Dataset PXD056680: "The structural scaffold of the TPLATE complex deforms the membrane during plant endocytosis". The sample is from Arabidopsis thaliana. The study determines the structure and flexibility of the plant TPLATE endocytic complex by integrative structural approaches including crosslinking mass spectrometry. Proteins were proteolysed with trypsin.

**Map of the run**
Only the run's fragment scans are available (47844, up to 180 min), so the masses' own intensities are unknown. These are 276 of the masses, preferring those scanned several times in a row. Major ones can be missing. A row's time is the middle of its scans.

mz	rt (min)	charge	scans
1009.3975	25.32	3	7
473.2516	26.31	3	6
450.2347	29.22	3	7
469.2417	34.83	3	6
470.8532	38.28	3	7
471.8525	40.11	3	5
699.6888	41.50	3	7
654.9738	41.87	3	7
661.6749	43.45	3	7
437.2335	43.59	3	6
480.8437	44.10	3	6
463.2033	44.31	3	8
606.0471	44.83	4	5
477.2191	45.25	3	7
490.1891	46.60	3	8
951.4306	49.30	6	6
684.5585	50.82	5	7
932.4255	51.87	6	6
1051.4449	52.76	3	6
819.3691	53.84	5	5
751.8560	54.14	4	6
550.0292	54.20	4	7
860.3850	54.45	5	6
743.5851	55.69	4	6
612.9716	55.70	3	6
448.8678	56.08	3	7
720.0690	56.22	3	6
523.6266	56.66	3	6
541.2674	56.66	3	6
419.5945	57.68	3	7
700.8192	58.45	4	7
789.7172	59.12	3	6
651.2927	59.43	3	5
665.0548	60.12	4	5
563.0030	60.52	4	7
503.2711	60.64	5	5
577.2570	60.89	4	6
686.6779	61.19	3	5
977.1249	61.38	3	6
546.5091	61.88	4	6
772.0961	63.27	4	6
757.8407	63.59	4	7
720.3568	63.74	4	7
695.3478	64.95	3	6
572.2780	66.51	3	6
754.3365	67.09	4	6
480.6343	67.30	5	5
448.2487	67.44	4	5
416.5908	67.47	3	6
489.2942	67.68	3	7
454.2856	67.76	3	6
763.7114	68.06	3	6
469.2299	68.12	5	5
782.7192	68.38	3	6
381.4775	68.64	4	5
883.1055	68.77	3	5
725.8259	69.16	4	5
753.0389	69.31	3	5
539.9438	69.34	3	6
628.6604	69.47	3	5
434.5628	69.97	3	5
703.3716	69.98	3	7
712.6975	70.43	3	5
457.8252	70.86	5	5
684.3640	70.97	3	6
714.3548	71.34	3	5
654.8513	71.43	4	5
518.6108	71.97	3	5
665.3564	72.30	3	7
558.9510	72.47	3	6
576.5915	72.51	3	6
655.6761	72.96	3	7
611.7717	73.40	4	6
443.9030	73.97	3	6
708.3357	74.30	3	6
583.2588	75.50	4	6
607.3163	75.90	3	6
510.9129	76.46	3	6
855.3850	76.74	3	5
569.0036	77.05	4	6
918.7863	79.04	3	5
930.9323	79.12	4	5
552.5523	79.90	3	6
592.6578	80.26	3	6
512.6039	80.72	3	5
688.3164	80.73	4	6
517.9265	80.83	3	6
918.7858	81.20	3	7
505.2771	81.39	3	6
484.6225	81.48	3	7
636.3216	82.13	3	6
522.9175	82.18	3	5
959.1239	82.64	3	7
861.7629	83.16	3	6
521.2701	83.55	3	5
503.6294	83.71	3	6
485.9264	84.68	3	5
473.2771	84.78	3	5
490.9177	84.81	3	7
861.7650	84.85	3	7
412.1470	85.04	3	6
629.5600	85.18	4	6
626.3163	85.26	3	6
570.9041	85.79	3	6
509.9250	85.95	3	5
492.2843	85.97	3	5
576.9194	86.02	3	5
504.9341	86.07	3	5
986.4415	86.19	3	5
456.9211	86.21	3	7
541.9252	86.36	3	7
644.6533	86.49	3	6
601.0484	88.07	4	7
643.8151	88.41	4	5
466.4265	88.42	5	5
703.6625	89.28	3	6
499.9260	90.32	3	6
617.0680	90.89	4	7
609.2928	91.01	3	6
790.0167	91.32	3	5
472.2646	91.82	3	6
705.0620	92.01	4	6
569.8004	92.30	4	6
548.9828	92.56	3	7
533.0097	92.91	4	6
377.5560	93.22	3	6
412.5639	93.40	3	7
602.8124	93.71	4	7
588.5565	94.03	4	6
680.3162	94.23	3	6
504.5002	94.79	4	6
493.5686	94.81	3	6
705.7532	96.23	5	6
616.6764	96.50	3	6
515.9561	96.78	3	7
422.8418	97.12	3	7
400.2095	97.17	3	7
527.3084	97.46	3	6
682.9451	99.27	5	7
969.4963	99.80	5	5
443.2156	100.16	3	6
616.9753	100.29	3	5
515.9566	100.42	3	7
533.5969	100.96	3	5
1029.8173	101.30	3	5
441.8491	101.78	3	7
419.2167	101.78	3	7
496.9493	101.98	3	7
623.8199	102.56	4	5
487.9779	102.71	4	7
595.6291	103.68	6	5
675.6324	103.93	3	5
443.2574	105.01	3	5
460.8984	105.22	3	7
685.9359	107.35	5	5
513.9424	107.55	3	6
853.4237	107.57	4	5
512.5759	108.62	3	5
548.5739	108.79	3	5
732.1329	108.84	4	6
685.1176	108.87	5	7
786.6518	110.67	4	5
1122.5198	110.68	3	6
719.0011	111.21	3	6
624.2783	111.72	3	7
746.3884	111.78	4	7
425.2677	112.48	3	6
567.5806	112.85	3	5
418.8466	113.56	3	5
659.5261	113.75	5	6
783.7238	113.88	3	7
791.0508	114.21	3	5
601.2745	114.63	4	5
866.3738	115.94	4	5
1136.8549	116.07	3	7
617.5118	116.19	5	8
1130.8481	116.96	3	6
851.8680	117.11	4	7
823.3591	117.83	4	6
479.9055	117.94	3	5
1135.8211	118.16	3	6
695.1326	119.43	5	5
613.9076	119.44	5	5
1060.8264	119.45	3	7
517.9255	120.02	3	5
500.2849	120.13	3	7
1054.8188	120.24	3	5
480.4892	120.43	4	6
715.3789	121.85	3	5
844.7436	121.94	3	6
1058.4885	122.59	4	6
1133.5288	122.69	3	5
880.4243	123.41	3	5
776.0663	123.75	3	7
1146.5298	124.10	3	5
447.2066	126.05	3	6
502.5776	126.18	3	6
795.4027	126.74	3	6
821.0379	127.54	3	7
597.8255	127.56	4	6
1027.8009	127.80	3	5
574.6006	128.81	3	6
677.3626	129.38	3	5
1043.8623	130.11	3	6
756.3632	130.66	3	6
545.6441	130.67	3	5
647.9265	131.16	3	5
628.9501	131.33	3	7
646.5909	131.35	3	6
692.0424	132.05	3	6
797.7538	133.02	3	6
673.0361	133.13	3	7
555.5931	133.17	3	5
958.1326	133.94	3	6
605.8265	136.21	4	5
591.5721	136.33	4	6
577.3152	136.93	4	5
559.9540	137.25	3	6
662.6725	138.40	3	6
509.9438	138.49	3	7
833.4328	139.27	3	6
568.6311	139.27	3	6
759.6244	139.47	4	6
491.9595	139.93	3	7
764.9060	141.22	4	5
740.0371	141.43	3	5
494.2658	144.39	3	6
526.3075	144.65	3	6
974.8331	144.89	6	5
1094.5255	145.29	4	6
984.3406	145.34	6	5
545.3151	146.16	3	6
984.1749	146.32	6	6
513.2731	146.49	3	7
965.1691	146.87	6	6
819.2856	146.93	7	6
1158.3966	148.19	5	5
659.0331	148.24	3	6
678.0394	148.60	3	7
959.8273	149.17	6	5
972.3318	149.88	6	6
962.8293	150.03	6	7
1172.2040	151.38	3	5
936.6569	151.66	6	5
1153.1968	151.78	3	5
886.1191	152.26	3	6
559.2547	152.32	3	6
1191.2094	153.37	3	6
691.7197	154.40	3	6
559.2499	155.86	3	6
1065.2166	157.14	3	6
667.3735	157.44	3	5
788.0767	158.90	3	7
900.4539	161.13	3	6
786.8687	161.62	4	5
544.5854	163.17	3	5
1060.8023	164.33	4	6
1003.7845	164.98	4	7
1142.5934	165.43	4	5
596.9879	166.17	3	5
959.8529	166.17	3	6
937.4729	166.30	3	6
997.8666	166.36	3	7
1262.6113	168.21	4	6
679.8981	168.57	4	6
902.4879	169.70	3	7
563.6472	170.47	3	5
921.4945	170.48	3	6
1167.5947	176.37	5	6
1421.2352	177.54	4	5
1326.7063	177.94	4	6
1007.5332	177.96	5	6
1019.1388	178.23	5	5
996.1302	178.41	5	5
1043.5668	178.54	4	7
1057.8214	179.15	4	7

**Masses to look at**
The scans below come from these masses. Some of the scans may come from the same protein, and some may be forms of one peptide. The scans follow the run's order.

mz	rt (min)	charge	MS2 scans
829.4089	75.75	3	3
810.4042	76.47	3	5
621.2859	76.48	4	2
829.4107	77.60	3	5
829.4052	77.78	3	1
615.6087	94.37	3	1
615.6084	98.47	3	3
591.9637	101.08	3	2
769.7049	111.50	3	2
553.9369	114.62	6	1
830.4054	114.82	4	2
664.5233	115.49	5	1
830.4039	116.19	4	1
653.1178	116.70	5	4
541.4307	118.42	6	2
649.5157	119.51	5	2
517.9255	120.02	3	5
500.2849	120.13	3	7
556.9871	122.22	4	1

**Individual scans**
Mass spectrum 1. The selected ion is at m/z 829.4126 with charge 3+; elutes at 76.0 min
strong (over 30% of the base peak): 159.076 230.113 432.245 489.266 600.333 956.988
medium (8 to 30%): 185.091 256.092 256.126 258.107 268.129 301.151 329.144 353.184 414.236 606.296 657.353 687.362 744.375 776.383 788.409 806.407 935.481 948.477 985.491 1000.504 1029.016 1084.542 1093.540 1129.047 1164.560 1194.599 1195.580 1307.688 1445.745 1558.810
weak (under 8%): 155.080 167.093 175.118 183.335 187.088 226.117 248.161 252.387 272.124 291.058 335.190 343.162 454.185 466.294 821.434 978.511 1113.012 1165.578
Matched peaks: 248.161 (y2 +TK), 335.190 (y3 +S), 432.245 (y4 +P), 600.333 (y6 +PA), 687.362 (y7 +S), 788.409 (y8 +T), 935.481 (y9 +F), 1093.540 (y11 +SA), 1194.599 (y12 +T), 1307.688 (y13 +L), 1558.810 (y15 +NH), 956.988 (y19^2+), 1000.504 (y20^2+ +S), 1129.047 (y22^2+ +AE(+57.02)), 1164.560 (y23^2+ +A), 159.076 (b2 +SA), 230.113 (b3 +A), 301.151 (b4 +A), 776.383 (b16^2+), 414.236 (y4-18), 948.477 (y19-17^2+), 1084.542 (y21-18^2+), 185.091 (int. SP), 256.126 (int. PSA), 258.107 (int. AE(+57.02)), 272.124 (int. SPS), 329.144 (int. AAE(+57.02)), 343.162 (int. SPSA), 606.296 (int. PSAVNH)
Possible identities:
* SAAAE(+57.02)SPSAVNHLTSAFTSPAPSTK | 70%
* SAAAESPSAVNH(+57.02)LTSAFTSPAPSTK | 5%
These differ only in where the modification sits.
From: Transducin/WD40 repeat-like superfamily protein (TWD40-2, F4KIH8), if the peptide is right

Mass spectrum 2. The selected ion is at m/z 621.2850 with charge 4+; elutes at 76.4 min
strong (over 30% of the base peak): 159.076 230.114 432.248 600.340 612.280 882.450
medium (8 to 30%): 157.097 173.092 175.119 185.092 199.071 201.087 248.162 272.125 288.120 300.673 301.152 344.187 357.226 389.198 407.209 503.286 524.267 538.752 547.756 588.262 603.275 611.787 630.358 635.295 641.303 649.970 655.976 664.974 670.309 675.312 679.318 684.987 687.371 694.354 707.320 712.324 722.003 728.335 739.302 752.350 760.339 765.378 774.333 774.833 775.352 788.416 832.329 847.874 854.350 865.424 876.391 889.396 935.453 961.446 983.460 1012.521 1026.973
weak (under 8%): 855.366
Matched peaks: -
Possible identities: unassigned

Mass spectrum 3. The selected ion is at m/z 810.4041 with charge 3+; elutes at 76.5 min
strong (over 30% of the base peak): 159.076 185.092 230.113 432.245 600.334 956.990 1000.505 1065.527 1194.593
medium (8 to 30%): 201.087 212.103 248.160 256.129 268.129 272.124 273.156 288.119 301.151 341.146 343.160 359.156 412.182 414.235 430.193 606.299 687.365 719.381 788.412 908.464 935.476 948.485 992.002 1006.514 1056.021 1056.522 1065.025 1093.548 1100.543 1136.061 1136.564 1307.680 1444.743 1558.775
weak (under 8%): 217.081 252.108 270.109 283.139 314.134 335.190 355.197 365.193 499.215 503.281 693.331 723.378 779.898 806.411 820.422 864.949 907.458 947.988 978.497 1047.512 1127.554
Matched peaks: 248.160 (y2 +TK), 335.190 (y3 +S), 432.245 (y4 +P), 503.281 (y5 +A), 600.334 (y6 +P), 687.365 (y7 +S), 788.412 (y8 +T), 935.476 (y9 +F), 1006.514 (y10 +A), 1093.548 (y11 +S), 1194.593 (y12 +T), 1307.680 (y13 +L), 1444.743 (y14 +H), 1558.775 (y15 +N), 779.898 (y15^2+), 864.949 (y17^2+ +AV), 908.464 (y18^2+ +S), 956.990 (y19^2+ +P), 1000.505 (y20^2+ +S), 1065.025 (y21^2+ +E), 1100.543 (y22^2+ +A), 1136.061 (y23^2+ +A), 159.076 (b2 +SA), 230.113 (b3 +A), 301.151 (b4 +A), 430.193 (b5 +E), 414.235 (y4-18), 820.422 (y16-18^2+), 947.988 (y19-18^2+), 948.485 (y19-17^2+), 992.002 (y20-17^2+), 1056.021 (y21-18^2+), 1056.522 (y21-17^2+), 1127.554 (y23-17^2+), 212.103 (b3-18), 283.139 (b4-18), 412.182 (b5-18), 499.215 (b6-18), 273.156 (a4), 185.092 (int. SP), 201.087 (int. AE), 217.081 (int. ES), 252.108 (int. NH), 256.129 (int. PSA), 270.109 (int. AES-18), 272.124 (int. AAE), 288.119 (int. AES), 314.134 (int. ESP), 343.160 (int. AAAE), 355.197 (int. PSAV), 359.156 (int. AAES), 365.193 (int. NHL), 606.299 (int. PSAVNH), 1065.527 (y21^2+ M+1), 1136.564 (y23^2+ M+1)
Possible identities:
* SAAAESPSAVNHLTSAFTSPAPSTK | 99%
From: Transducin/WD40 repeat-like superfamily protein (TWD40-2, F4KIH8)

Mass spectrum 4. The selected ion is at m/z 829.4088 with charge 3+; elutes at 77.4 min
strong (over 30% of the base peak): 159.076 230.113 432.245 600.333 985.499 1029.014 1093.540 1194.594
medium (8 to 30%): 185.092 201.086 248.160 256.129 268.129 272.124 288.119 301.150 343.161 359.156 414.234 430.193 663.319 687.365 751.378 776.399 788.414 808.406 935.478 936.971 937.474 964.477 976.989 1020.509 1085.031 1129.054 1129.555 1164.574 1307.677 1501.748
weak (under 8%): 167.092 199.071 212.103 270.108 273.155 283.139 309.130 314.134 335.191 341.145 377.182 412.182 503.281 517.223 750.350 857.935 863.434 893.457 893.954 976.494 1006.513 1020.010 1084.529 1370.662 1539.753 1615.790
Relative to scan 3, this peptide measures about 57.01 Da heavier. Shared peaks include that scan's y6, y7, y8, y9, y10, y11, y12 and y13. Shifted by that mass, divided by the ion's charge: that scan's y14 to 1501.748, y15 to 1615.790, y15^2+ to 808.406, y17^2+ to 893.457, y18^2+ to 936.971.
Matched peaks: 248.160 (y2 +TK), 335.191 (y3 +S), 432.245 (y4 +P), 503.281 (y5 +A), 600.333 (y6 +P), 687.365 (y7 +S), 788.414 (y8 +T), 935.478 (y9 +F), 1006.513 (y10 +A), 1093.540 (y11 +S), 1194.594 (y12 +T), 1307.677 (y13 +L), 1501.748 (y14 +H(+57.02)), 751.378 (y14^2+), 1615.790 (y15 +N), 808.406 (y15^2+), 857.935 (y16^2+ +V), 893.457 (y17^2+ +A), 936.971 (y18^2+ +S), 985.499 (y19^2+ +P), 1029.014 (y20^2+ +S), 1129.054 (y22^2+ +AE), 1164.574 (y23^2+ +A), 159.076 (b2 +SA), 230.113 (b3 +A), 301.150 (b4 +A), 430.193 (b5 +E), 517.223 (b6 +S), 414.234 (y4-18), 976.494 (y19-18^2+), 976.989 (y19-17^2+), 1020.010 (y20-18^2+), 1020.509 (y20-17^2+), 1084.529 (y21-18^2+), 1085.031 (y21-17^2+), 212.103 (b3-18), 283.139 (b4-18), 412.182 (b5-18), 273.155 (a4), 185.092 (int. SP), 201.086 (int. AE), 256.129 (int. PSA), 270.108 (int. AES-18), 272.124 (int. AAE), 288.119 (int. AES), 309.130 (int. NH(+57.02)), 314.134 (int. ESP), 343.161 (int. AAAE), 359.156 (int. AAES), 663.319 (int. PSAVNH(+57.02)), 893.954 (y17^2+ M+1), 937.474 (y18^2+ M+1), 1129.555 (y22^2+ M+1)
Possible identities:
* SAAAESPSAVNH(+57.02)LTSAFTSPAPSTK | 90%
From: Transducin/WD40 repeat-like superfamily protein (TWD40-2, F4KIH8)

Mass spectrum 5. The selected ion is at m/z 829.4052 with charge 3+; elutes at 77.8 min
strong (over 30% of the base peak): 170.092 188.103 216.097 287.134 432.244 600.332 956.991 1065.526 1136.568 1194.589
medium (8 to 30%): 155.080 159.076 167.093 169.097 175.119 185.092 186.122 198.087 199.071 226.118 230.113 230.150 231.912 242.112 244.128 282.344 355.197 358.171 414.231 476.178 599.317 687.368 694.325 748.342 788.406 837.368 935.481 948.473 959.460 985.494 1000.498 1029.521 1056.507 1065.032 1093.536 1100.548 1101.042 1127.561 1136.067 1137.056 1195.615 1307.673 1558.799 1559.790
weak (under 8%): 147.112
The same precursor as scan 4 and at about the same time. A modification may sit on another residue here, which would move the fragments between the two sites. The peaks in common include that scan's y4, y6, y7, y8, y9, y11, y12 and y13.
Matched peaks: 147.112 (y1 +K), 432.244 (y4 +PST), 600.332 (y6 +PA), 687.368 (y7 +S), 788.406 (y8 +T), 935.481 (y9 +F), 1093.536 (y11 +SA), 1194.589 (y12 +T), 1307.673 (y13 +L), 1558.799 (y15 +NH), 956.991 (y19^2+), 1000.498 (y20^2+ +S), 1065.032 (y21^2+ +E), 1100.548 (y22^2+ +A), 1136.067 (y23^2+ +A), 216.097 (b2 +(+57.02)-SA), 287.134 (b3 +A), 358.171 (b4 +A), 230.150 (y2-18), 414.231 (y4-18), 948.473 (y19-17^2+), 1056.507 (y21-17^2+), 1127.561 (y23-17^2+), 198.087 (b2-18), 188.103 (a2), 159.076 (int. SA), 169.097 (int. PA), 185.092 (int. SP), 355.197 (int. PSAV), 1065.526 (y21^2+ M+1), 1101.042 (y22^2+ M+1), 1559.790 (y15 M+1)
Possible identities:
* (+57.02)-SAAAESPSAVNHLTSAFTSPAPSTK | 75%
From: Transducin/WD40 repeat-like superfamily protein (TWD40-2, F4KIH8), if the peptide is right

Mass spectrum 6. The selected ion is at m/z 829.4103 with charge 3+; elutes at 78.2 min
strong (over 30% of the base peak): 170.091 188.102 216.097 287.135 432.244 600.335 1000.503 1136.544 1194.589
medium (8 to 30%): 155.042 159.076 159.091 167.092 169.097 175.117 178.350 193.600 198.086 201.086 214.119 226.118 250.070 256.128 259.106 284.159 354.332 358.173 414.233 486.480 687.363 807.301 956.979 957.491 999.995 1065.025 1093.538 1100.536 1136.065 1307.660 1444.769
The same precursor as scan 4. A modification may sit on another residue here, which would move the fragments between the two sites. The peaks in common include that scan's y4, y6, y7, y11, y12 and y13.
Matched peaks: 432.244 (y4), 600.335 (y6 +PA), 687.363 (y7 +S), 1093.538 (y11), 1194.589 (y12 +T), 1307.660 (y13 +L), 1444.769 (y14 +H), 956.979 (y19^2+), 1000.503 (y20^2+ +S), 1065.025 (y21^2+ +E), 1100.536 (y22^2+ +A), 1136.065 (y23^2+ +A), 216.097 (b2 +(+57.02)-SA), 287.135 (b3 +A), 358.173 (b4 +A), 414.233 (y4-18), 198.086 (b2-18), 188.102 (a2), 159.076 (int. SA), 169.097 (int. PA), 201.086 (int. AE), 214.119 (int. VN), 256.128 (int. PSA)
Possible identities:
* (+57.02)-SAAAESPSAVNHLTSAFTSPAPSTK | 70%
From: Transducin/WD40 repeat-like superfamily protein (TWD40-2, F4KIH8), if the peptide is right

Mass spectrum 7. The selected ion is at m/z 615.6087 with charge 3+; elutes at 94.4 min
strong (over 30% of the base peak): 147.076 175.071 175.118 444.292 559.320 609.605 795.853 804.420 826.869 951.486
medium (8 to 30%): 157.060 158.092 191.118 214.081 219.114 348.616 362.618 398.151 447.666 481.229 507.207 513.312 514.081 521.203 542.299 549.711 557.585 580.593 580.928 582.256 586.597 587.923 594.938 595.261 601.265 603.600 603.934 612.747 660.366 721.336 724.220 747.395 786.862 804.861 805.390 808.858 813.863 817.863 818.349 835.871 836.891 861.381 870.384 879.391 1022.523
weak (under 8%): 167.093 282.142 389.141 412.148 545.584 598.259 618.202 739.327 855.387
Matched peaks: 175.118 (y1 +R), 444.292 (y4 +GVI), 559.320 (y5 +D), 660.366 (y6 +T), 747.395 (y7 +S), 804.420 (y8 +G), 951.486 (y9 +F), 1022.523 (y10 +A), 835.871 (y17^2+), 557.585 (y17^3+), 879.391 (y18^2+ +S), 175.071 (b2 +SS), 158.092 (y1-17), 542.299 (y5-17), 826.869 (y17-18^2+), 870.384 (y18-18^2+), 157.060 (b2-18), 214.081 (b3-18), 147.076 (a2), 609.605 (parent-18^3+), 191.118 (int. AF-28), 219.114 (int. AF)
Possible identities:
* SSGGDGPLVAFGSTDGVIR with an iron(III) ion in place of three protons (+52.911 Da); the site is not settled | 90%
From: Transducin/WD40 repeat-like superfamily protein (TWD40-2, F4KIH8)

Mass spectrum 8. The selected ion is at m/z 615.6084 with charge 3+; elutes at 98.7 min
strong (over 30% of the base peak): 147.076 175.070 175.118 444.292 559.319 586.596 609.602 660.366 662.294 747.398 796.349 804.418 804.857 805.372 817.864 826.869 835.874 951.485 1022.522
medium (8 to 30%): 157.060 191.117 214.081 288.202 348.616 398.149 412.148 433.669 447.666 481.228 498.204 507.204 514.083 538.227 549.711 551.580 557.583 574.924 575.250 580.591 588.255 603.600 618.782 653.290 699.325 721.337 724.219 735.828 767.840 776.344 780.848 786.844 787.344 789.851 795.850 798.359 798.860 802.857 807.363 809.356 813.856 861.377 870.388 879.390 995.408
The same precursor as scan 7, but 4 min later. Recurring here: that scan's y6, y7, y8, y9, y10, y17^2+, y17^3+ and y18^2+.
Matched peaks: 175.118 (y1 +R), 288.202 (y2 +I), 444.292 (y4 +GV), 559.319 (y5 +D), 660.366 (y6 +T), 747.398 (y7 +S), 804.418 (y8 +G), 951.485 (y9 +F), 1022.522 (y10 +A), 807.363 (y16^2+), 835.874 (y17^2+ +G), 557.583 (y17^3+), 879.390 (y18^2+ +S), 586.596 (y18^3+), 175.070 (b2 +SS), 798.359 (y16-18^2+), 826.869 (y17-18^2+), 870.388 (y18-18^2+), 157.060 (b2-18), 214.081 (b3-18), 147.076 (a2), 609.602 (parent-18^3+), 798.860 (y16-18^2+ M+1)
Possible identities:
* SSGGDGPLVAFGSTDGVIR + an iron(III) ion in place of three protons (+52.911 Da) (site open) | 90%
From: Transducin/WD40 repeat-like superfamily protein (TWD40-2, F4KIH8)

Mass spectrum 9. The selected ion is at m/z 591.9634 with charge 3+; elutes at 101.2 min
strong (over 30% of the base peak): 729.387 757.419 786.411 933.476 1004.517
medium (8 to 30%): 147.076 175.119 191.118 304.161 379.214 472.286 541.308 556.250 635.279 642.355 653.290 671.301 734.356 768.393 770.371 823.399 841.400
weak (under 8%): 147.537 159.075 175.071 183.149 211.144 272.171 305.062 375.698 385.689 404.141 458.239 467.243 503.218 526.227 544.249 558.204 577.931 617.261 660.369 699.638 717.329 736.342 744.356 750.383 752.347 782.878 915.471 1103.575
Matched peaks: 175.119 (y1 +R), 541.308 (y5), 642.355 (y6 +T), 729.387 (y7 +S), 786.411 (y8 +G), 933.476 (y9 +F), 467.243 (y9^2+), 1004.517 (y10 +A), 1103.575 (y11 +V), 175.071 (b2 +SS), 404.141 (b5 +GGD), 671.301 (b8 +GPL), 770.371 (b9 +V), 841.400 (b10 +A), 768.393 (y8-18), 915.471 (y9-18), 458.239 (y9-18^2+), 653.290 (b8-18), 823.399 (b10-18), 147.076 (a2), 183.149 (int. PL-28), 211.144 (int. PL)
Possible identities:
* SSGGDGPLVAFGSTD(-18.01)GVIR | 80%
From: Transducin/WD40 repeat-like superfamily protein (TWD40-2, F4KIH8), if the peptide is right

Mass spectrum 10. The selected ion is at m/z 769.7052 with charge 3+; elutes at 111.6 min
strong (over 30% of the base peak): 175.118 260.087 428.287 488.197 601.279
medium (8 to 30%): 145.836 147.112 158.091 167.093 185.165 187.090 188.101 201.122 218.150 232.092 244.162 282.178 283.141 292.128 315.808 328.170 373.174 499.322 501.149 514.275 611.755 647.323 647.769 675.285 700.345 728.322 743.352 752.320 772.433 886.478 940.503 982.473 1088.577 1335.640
Matched peaks: 147.112 (y1 +K), 218.150 (y2 +A), 428.287 (y4 +PL), 499.322 (y5 +A), 772.433 (y7 +C(+57.02)L), 886.478 (y8 +N), 1088.577 (y10 +TT), 1335.640 (y12 +SC(+57.02)), 260.087 (b2 +(+57.02)-SD), 373.174 (b3 +L), 488.197 (b4 +D), 601.279 (b5 +I), 700.345 (b6 +V), 201.122 (y2-17), 232.092 (a2), 282.178 (int. LAP)
Possible identities:
* (+57.02)-SDLDIVSNASC(+57.02)TTNC(+57.02)LAPLAK | 75%
From: Glyceraldehyde-3-phosphate dehydrogenase GAPC1, cytosolic (GAPC1, P25858) (or a close relative), if the peptide is right

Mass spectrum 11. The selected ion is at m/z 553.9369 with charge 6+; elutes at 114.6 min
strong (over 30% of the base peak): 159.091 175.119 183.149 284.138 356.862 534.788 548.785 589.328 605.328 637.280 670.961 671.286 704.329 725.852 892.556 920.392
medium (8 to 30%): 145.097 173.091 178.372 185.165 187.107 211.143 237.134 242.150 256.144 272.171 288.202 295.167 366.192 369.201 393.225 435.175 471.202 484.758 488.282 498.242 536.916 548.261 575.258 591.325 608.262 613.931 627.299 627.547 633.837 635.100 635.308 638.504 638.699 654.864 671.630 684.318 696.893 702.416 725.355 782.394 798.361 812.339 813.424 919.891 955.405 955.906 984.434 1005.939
Matched peaks: 175.119 (y1 +R), 369.201 (y2 +H(+57.02)), 498.242 (y3 +E), 684.318 (y4 +W), 798.361 (y5 +N), 984.434 (y6 +W), 635.308 (y9^2+ +VSV), 536.916 (y12^3+ +SDH), 575.258 (y13^3+ +D), 919.891 (y14^2+ +D), 955.405 (y15^2+ +A), 637.280 (y15^3+), 1005.939 (y16^2+ +T), 670.961 (y16^3+), 242.150 (b2 +IQ), 813.424 (b7), 548.785 (b9^2+ +PW), 366.192 (b9^3+), 605.328 (b10^2+ +L), 654.864 (b11^2+ +V), 159.091 (immonium W), 920.392 (y14^2+ M+1), 955.906 (y15^2+ M+1)
Possible identities:
* IQVHPTHPWLVTADDSDHVSVWNWEH(+57.02)R | 85%
From: Transducin/WD40 repeat-like superfamily protein (TWD40-2, F4KIH8)

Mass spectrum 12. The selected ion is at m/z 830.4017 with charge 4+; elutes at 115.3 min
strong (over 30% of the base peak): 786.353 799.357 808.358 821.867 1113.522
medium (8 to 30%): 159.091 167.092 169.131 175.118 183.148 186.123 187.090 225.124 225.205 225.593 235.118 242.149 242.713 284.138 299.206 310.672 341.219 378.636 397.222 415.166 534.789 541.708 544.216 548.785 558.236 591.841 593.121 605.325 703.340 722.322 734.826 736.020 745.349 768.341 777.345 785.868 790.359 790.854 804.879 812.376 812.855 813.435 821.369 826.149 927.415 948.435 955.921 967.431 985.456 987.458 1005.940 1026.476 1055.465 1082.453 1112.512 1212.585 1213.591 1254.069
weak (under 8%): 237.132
Same neutral mass as scan 11, in a different charge state. A modification may sit on another residue here, which would move the fragments between the two sites. The peaks in common include that scan's b2, b7, b9^2+, b10^2+, y1 and y16^2+.
Matched peaks: 175.118 (y1 +R), 927.415 (y6), 1026.476 (y7 +V), 1113.522 (y8 +S), 1212.585 (y9 +V), 804.879 (y12^2+ +SDH(+57.02)), 1005.940 (y16^2+), 1055.465 (y17^2+ +V), 745.349 (y24^4+), 242.149 (b2 +IQ), 341.219 (b3 +V), 813.435 (b7), 548.785 (b9^2+ +PW), 605.325 (b10^2+ +L), 736.020 (b19^3+), 225.124 (b2-17), 948.435 (b17-17^2+), 826.149 (parent-17^4+), 397.222 (int. PWL), 159.091 (immonium W), 1213.591 (y9 M+1)
Possible identities:
* IQVHPTHPWLVTADDSDH(+57.02)VSVWNWEHR | 65%
* IQVHPTHPWLVTADDSD(+57.02)HVSVWNWEHR | 5%
These differ only in where the modification sits.
From: Transducin/WD40 repeat-like superfamily protein (TWD40-2, F4KIH8), if the peptide is right

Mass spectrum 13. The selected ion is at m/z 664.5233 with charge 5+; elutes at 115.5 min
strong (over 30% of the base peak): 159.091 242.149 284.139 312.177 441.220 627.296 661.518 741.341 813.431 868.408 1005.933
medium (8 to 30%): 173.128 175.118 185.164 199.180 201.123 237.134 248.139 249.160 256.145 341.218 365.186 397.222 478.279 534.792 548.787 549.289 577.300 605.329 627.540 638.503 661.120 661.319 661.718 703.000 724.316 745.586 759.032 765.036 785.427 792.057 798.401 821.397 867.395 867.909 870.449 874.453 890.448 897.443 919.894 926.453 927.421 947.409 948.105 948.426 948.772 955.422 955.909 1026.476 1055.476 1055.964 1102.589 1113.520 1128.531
The same neutral mass as scan 11, at another charge. A modification may sit on another residue here, which would move the fragments between the two sites. Shared peaks include that scan's b2, b7, b9^2+, b10^2+, y1, y14^2+ and y16^2+.
Matched peaks: 175.118 (y1 +R), 312.177 (y2 +H), 441.220 (y3 +E), 627.296 (y4 +W), 741.341 (y5 +N), 927.421 (y6 +W), 1113.520 (y8 +SV), 919.894 (y14^2+), 1005.933 (y16^2+ +TA), 1055.476 (y17^2+ +V), 242.149 (b2 +IQ), 341.218 (b3 +V), 478.279 (b4 +H), 813.431 (b7 +PTH), 548.787 (b9^2+ +PW), 605.329 (b10^2+ +L), 703.000 (b18^3+), 765.036 (b20^3+ +VS), 724.316 (y5-17), 890.448 (b16-18^2+), 661.120 (parent-17^5+), 173.128 (int. VT-28), 201.123 (int. VT), 237.134 (int. VH), 256.145 (int. PW-28), 284.139 (int. PW), 397.222 (int. PWL), 159.091 (immonium W), 549.289 (b9^2+ M+1), 661.319 (parent-17^5+ M+1), 661.518 (parent-17^5+ M+2), 661.718 (parent-17^5+ M+3)
Possible identities:
* IQVHPTHPWLVTADDSDH(+57.02)VSVWNWEHR | 55%
* IQVHPTHPWLVTADD(+57.02)SDHVSVWNWEHR | 5%
* IQVHPTHPWLVTADDSD(+57.02)HVSVWNWEHR | 5%
* IQVHPTHPWLVTAD(+57.02)DSDHVSVWNWEHR | 5%
These differ only in where the modification sits.
From: Transducin/WD40 repeat-like superfamily protein (TWD40-2, F4KIH8), if the peptide is right

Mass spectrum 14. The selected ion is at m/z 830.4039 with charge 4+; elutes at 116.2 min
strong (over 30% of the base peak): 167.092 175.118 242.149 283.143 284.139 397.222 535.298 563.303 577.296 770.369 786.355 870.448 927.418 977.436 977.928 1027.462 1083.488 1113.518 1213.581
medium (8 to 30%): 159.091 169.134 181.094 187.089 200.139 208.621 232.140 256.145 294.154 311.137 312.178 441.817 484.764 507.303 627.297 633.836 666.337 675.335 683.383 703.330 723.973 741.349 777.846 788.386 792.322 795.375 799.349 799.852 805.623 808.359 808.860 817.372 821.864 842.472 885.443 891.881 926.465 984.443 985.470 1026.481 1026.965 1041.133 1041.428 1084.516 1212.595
Matched peaks: 175.118 (y1 +R), 312.178 (y2 +H), 627.297 (y4 +WE), 741.349 (y5 +N), 927.418 (y6 +W), 1026.481 (y7 +V), 1113.518 (y8 +S), 1212.595 (y9 +V), 675.335 (y10^2+ +H), 977.436 (y16^2+), 1026.965 (y17^2+ +V), 1083.488 (y18^2+ +L), 242.149 (b2 +IQ), 535.298 (b4 +VH(+57.02)), 870.448 (b7 +PTH), 577.296 (b9^2+ +PW), 633.836 (b10^2+ +L), 683.383 (b11^2+ +V), 985.470 (b17^2+), 507.303 (a4), 256.145 (int. PW-28), 284.139 (int. PW), 294.154 (int. VH(+57.02)), 397.222 (int. PWL), 159.091 (immonium W), 1027.462 (y17^2+ M+1)
Possible identities:
* IQVH(+57.02)PTHPWLVTADDSDHVSVWNWEHR | 70%
From: Transducin/WD40 repeat-like superfamily protein (TWD40-2, F4KIH8), if the peptide is right

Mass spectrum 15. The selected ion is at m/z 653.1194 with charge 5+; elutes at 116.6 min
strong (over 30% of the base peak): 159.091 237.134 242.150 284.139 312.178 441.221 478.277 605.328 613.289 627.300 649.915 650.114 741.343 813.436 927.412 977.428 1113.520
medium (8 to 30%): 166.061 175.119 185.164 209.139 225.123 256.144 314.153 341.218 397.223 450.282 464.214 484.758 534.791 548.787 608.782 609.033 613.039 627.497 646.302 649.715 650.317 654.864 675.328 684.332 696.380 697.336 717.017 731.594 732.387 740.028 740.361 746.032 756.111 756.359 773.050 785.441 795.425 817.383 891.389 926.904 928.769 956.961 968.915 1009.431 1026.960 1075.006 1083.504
Relative to scan 11, the neutral mass is about 57.02 Da lighter. Shared peaks include that scan's b2, b7, b9^2+, b10^2+, b11^2+ and y1. Moved by the same mass, divided by the ion's charge: scan 11's y2 to 312.178, y3 to 441.221, y4 to 627.300, y5 to 741.343, y14^2+ to 891.389.
Matched peaks: 175.119 (y1 +R), 312.178 (y2 +H), 441.221 (y3 +E), 627.300 (y4 +W), 314.153 (y4^2+), 741.343 (y5 +N), 464.214 (y6^2+ +W), 1113.520 (y8 +SV), 675.328 (y10^2+ +HV), 891.389 (y14^2+), 926.904 (y15^2+ +A), 977.428 (y16^2+ +T), 1026.960 (y17^2+ +V), 1083.504 (y18^2+ +L), 928.769 (y23^3+), 242.150 (b2 +IQ), 341.218 (b3 +V), 478.277 (b4 +H), 813.436 (b7 +PTH), 548.787 (b9^2+ +PW), 605.328 (b10^2+ +L), 654.864 (b11^2+ +V), 956.961 (b17^2+), 717.017 (b19^3+ +HV), 746.032 (b20^3+ +S), 968.915 (y16-17^2+), 225.123 (b2-17), 795.425 (b7-18), 696.380 (b12-18^2+), 732.387 (b13-17^2+), 450.282 (a4), 785.441 (a7), 649.715 (parent-17^5+), 209.139 (int. VH-28), 237.134 (int. VH), 256.144 (int. PW-28), 284.139 (int. PW), 397.223 (int. PWL), 159.091 (immonium W), 649.915 (parent-17^5+ M+1), 650.114 (parent-17^5+ M+2), 650.317 (parent-17^5+ M+3)
Possible identities:
* IQVHPTHPWLVTADDSDHVSVWNWEHR | 99%
From: Transducin/WD40 repeat-like superfamily protein (TWD40-2, F4KIH8)

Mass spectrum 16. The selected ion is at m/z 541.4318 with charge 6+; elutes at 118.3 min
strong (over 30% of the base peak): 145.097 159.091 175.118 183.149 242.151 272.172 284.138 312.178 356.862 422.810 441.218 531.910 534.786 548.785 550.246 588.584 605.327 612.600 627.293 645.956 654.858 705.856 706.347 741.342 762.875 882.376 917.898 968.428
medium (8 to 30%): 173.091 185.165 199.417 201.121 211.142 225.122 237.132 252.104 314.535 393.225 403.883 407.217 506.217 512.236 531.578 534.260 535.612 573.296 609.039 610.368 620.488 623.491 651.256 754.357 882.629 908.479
Matched peaks: 175.118 (y1 +R), 312.178 (y2 +H), 441.218 (y3 +E), 627.293 (y4 +W), 741.342 (y5 +N), 882.376 (y14^2+), 588.584 (y14^3+), 917.898 (y15^2+ +A), 968.428 (y16^2+ +T), 645.956 (y16^3+), 242.151 (b2 +IQ), 407.217 (b7^2+), 548.785 (b9^2+ +PW), 605.327 (b10^2+ +L), 403.883 (b10^3+), 654.858 (b11^2+ +V), 225.122 (b2-17), 145.097 (int. TA-28), 173.091 (int. TA), 201.121 (int. VT), 237.132 (int. VH), 284.138 (int. PW), 159.091 (immonium W)
Possible identities:
* IQVHPTHPWLVTAD(-18.01)DSDHVSVWNWEHR | 10%
* IQVHPTHPWLVTADD(-18.01)SDHVSVWNWEHR | 10%
* IQVHPTHPWLVTADDSD(-18.01)HVSVWNWEHR | 10%
These differ only in where the modification sits.
From: Transducin/WD40 repeat-like superfamily protein (TWD40-2, F4KIH8), if the peptide is right

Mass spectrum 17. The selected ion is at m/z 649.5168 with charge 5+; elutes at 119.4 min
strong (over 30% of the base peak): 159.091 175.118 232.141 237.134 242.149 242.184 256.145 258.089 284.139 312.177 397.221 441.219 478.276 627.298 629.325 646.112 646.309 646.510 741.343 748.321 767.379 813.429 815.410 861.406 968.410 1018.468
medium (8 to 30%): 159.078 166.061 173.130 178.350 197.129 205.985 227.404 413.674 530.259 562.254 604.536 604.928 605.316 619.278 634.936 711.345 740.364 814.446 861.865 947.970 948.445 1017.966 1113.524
Matched peaks: 175.118 (y1 +R), 312.177 (y2 +H), 441.219 (y3 +E), 627.298 (y4 +W), 741.343 (y5 +N), 1113.524 (y8 +SVW), 968.410 (y16^2+), 1017.966 (y17^2+ +V), 242.149 (b2 +IQ), 478.276 (b4 +VH), 813.429 (b7 +PTH), 646.112 (parent-17^5+), 397.221 (int. PWL), 159.091 (immonium W), 646.309 (parent-17^5+ M+1), 646.510 (parent-17^5+ M+2), 1018.468 (y17^2+ M+1)
Possible identities:
* IQVHPTHPWLVTAD(-18.01)DSDHVSVWNWEHR | 10%
* IQVHPTHPWLVTADD(-18.01)SDHVSVWNWEHR | 10%
* IQVHPTHPWLVTADDSD(-18.01)HVSVWNWEHR | 10%
These differ only in where the modification sits.
From: Transducin/WD40 repeat-like superfamily protein (TWD40-2, F4KIH8), if the peptide is right

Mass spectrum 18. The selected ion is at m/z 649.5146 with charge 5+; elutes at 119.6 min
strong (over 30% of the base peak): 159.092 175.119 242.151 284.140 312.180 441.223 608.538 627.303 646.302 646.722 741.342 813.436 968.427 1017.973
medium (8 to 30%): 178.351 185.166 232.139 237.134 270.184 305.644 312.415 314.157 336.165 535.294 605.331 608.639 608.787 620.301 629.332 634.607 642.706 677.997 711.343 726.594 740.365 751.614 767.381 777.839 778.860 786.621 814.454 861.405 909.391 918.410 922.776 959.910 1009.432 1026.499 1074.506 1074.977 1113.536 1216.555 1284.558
Matched peaks: 175.119 (y1 +R), 312.180 (y2 +H), 441.223 (y3 +E), 627.303 (y4 +W), 314.157 (y4^2+), 741.342 (y5 +N), 1026.499 (y7 +VW), 1113.536 (y8 +S), 968.427 (y16^2+), 1017.973 (y17^2+ +V), 1074.506 (y18^2+ +L), 922.776 (y23^3+), 242.151 (b2 +IQ), 813.436 (b7), 605.331 (b10^2+ +PWL), 677.997 (b18^3+), 305.644 (y4-17^2+), 909.391 (y15-17^2+), 959.910 (y16-17^2+), 1009.432 (y17-17^2+), 237.134 (int. VH), 284.140 (int. PW), 336.165 (int. HPT), 159.092 (immonium W)
Possible identities:
* IQVHPTHPWLVTAD(-18.01)DSDHVSVWNWEHR | 20%
* IQVHPTHPWLVTADD(-18.01)SDHVSVWNWEHR | 20%
* IQVHPTHPWLVTADDSD(-18.01)HVSVWNWEHR | 20%
* IQVHPTHPWLVT(-18.01)ADDSDHVSVWNWEHR | 10%
These differ only in where the modification sits.
From: Transducin/WD40 repeat-like superfamily protein (TWD40-2, F4KIH8), if the peptide is right

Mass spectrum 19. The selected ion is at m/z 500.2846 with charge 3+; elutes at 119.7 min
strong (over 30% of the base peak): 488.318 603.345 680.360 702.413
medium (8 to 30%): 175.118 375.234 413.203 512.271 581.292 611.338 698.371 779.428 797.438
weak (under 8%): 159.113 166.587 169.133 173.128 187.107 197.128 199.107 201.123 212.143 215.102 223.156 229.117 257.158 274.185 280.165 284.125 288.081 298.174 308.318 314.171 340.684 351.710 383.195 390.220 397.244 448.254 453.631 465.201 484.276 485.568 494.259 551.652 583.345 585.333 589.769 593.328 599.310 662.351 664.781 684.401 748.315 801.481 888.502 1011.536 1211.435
Matched peaks: 175.118 (y1 +R), 274.185 (y2 +V), 375.234 (y3 +T), 488.318 (y4 +L), 603.345 (y5 +D), 702.413 (y6 +V), 351.710 (y6^2+), 801.481 (y7 +V), 197.128 (b2 +VP), 298.174 (b3 +T), 397.244 (b4 +V), 512.271 (b5 +D), 611.338 (b6 +V), 698.371 (b7 +S), 797.438 (b8 +V), 1011.536 (b10 +VD), 257.158 (y2-17), 585.333 (y5-18), 684.401 (y6-18), 280.165 (b3-18), 494.259 (b5-18), 593.328 (b6-18), 680.360 (b7-18), 779.428 (b8-18), 169.133 (a2), 484.276 (a5), 583.345 (a6), 159.113 (int. VS-28), 173.128 (int. TV-28), 187.107 (int. VS), 199.107 (int. PT), 201.123 (int. TV), 215.102 (int. VD), 229.117 (int. DL), 314.171 (int. VDV), 413.203 (int. PTVD)
Possible identities:
* VPTVDVSVVDLTVR | 98%
From: Glyceraldehyde-3-phosphate dehydrogenase GAPC1, cytosolic (GAPC1, P25858) (or a close relative)

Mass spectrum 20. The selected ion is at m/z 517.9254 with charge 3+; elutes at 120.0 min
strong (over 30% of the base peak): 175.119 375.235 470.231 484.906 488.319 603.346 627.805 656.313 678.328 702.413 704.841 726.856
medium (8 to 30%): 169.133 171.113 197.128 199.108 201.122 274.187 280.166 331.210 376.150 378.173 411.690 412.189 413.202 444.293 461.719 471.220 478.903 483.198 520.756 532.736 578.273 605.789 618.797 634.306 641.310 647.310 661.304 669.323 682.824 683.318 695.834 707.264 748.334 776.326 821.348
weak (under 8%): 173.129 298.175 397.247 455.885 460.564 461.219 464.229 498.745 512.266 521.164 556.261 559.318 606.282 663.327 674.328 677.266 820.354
Compared with scan 19, the neutral mass is about 52.92 Da heavier. Recurring here: that scan's b2, b3, b4, b5, y1, y2, y3 and y4. Moved by the same mass, divided by the ion's charge: scan 19's y6^2+ to 378.173.
Matched peaks: 175.119 (y1 +R), 274.187 (y2 +V), 375.235 (y3 +T), 488.319 (y4 +L), 378.173 (y6^2+ +VD(+52.91)), 471.220 (y8^2+ +SV), 520.756 (y9^2+ +V), 578.273 (y10^2+ +D), 627.805 (y11^2+ +V), 678.328 (y12^2+ +T), 726.856 (y13^2+ +P), 484.906 (y13^3+), 197.128 (b2 +VP), 298.175 (b3 +T), 397.247 (b4 +V), 512.266 (b5 +D), 618.797 (y11-18^2+), 669.323 (y12-18^2+), 280.166 (b3-18), 169.133 (a2)
Possible identities:
* VPTVDVSVVDLTVR and an iron(III) ion in place of three protons (+52.911 Da), position not fixed by the fragments | 90%
From: Glyceraldehyde-3-phosphate dehydrogenase GAPC1, cytosolic (GAPC1, P25858) (or a close relative)

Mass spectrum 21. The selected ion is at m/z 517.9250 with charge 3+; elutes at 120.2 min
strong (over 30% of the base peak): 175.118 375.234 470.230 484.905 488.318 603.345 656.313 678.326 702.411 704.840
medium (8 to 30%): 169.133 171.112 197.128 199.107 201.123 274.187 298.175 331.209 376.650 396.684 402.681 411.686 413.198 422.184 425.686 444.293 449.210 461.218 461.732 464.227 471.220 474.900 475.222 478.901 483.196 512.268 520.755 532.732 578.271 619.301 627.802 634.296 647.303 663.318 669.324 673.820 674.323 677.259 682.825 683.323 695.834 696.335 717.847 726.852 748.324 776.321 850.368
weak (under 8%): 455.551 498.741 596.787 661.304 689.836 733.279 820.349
Matched peaks: -
Possible identities: no peptide assigned

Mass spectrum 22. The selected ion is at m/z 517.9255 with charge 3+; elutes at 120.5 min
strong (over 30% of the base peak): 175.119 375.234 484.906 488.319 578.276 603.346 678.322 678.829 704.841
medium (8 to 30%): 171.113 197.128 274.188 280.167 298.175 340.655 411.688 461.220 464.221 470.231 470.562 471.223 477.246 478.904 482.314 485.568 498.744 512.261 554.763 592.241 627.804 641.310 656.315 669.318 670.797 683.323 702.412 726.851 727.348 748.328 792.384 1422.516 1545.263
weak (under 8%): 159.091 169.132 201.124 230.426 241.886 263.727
The same precursor as scan 20 and at about the same time. A modification may sit on another residue here, which would move the fragments between the two sites. The peaks in common include scan 20's b3, y1, y2, y3, y4, y11^2+, y12^2+ and y13^2+.
Matched peaks: 175.119 (y1 +R), 274.188 (y2 +V), 375.234 (y3 +T), 488.319 (y4 +L), 603.346 (y5 +D), 702.412 (y6 +V), 627.804 (y11^2+), 678.322 (y12^2+ +T), 726.851 (y13^2+ +P), 197.128 (b2 +VP), 298.175 (b3 +T), 669.318 (y12-18^2+), 280.167 (b3-18), 169.132 (a2), 201.124 (int. TV), 678.829 (y12^2+ M+1), 727.348 (y13^2+ M+1)
Possible identities:
* VPTVDVSVVDLTVR with an iron(III) ion in place of three protons (+52.911 Da) (unlocalised) | 90%
From: Glyceraldehyde-3-phosphate dehydrogenase GAPC1, cytosolic (GAPC1, P25858) (or a close relative)

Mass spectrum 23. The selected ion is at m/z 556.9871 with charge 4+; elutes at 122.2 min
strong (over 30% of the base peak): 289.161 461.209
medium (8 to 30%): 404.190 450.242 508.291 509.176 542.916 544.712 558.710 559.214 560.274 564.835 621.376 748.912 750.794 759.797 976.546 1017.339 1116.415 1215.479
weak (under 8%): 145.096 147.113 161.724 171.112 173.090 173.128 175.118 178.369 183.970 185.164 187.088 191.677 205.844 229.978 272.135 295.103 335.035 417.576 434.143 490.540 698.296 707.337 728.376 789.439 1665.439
Matched peaks: 175.118 (y1 +R), 289.161 (y2 +N), 404.190 (y3 +D), 461.209 (y4 +G), 560.274 (y5 +V), 707.337 (y6 +F), 171.112 (b2 +GI), 1017.339 (b9), 1116.415 (b10 +V), 1215.479 (b11 +V), 272.135 (y2-17)
Possible identities:
* GILGYTEDDVVSTDFVGDNR plus an iron(III) ion in place of three protons (+52.911 Da), site not determined | 90%
From: Glyceraldehyde-3-phosphate dehydrogenase GAPC1, cytosolic (GAPC1, P25858) (or a close relative)

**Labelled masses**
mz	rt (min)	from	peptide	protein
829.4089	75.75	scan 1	SAAAE(+57.02)SPSAVNHLTSAFTSPAPSTK (uncertain)	TWD40-2, if the peptide is right
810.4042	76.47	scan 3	SAAAESPSAVNHLTSAFTSPAPSTK	TWD40-2
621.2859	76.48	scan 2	unlabelled	-
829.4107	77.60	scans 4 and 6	SAAAESPSAVNH(+57.02)LTSAFTSPAPSTK	TWD40-2
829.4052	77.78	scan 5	(+57.02)-SAAAESPSAVNHLTSAFTSPAPSTK (uncertain)	TWD40-2, if the peptide is right
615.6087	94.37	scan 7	SSGGDGPLVAFGSTDGVIR and an iron(III) ion in place of three protons (+52.911 Da), position not fixed by the fragments	TWD40-2
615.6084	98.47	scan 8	SSGGDGPLVAFGSTDGVIR with an iron(III) ion in place of three protons (+52.911 Da) (unlocalised)	TWD40-2
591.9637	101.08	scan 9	SSGGDGPLVAFGSTD(-18.01)GVIR (uncertain)	TWD40-2, if the peptide is right
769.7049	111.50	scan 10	(+57.02)-SDLDIVSNASC(+57.02)TTNC(+57.02)LAPLAK (uncertain)	GAPC1 (or a close relative), if the peptide is right
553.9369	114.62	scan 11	IQVHPTHPWLVTADDSDHVSVWNWEH(+57.02)R	TWD40-2
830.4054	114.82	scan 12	IQVHPTHPWLVTADDSDH(+57.02)VSVWNWEHR (uncertain)	TWD40-2, if the peptide is right
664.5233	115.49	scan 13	IQVHPTHPWLVTADDSDH(+57.02)VSVWNWEHR (uncertain)	TWD40-2, if the peptide is right
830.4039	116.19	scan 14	IQVH(+57.02)PTHPWLVTADDSDHVSVWNWEHR (uncertain)	TWD40-2, if the peptide is right
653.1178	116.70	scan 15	IQVHPTHPWLVTADDSDHVSVWNWEHR	TWD40-2
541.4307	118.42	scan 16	IQVHPTHPWLVTAD(-18.01)DSDHVSVWNWEHR (only a guess)	TWD40-2, if the peptide is right
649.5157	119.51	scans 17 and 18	IQVHPTHPWLVTAD(-18.01)DSDHVSVWNWEHR (only a guess)	TWD40-2, if the peptide is right
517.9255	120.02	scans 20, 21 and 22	VPTVDVSVVDLTVR and an iron(III) ion in place of three protons (+52.911 Da), position not fixed by the fragments	GAPC1 (or a close relative)
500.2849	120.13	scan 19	VPTVDVSVVDLTVR	GAPC1 (or a close relative)
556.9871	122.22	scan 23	GILGYTEDDVVSTDFVGDNR, carrying an iron(III) ion in place of three protons (+52.911 Da) at an undetermined site	GAPC1 (or a close relative)

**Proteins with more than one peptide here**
- Scans 3, 4, 7, 8, 11 and 15: 3 peptides of Transducin/WD40 repeat-like superfamily protein (TWD40-2, F4KIH8). These scans cover residues 17-43, 107-131 and 176-194 of its 1377 residues. Scans 1, 5, 6, 9, 12, 13, 14, 16, 17 and 18 may belong here too.
- Scans 19, 20, 22 and 23: 2 peptides of Glyceraldehyde-3-phosphate dehydrogenase GAPC1, cytosolic (GAPC1, P25858). These scans cover residues 239-252 and 276-295 of its 338 residues. Each could also come from a close relative. Scan 10 may belong here too.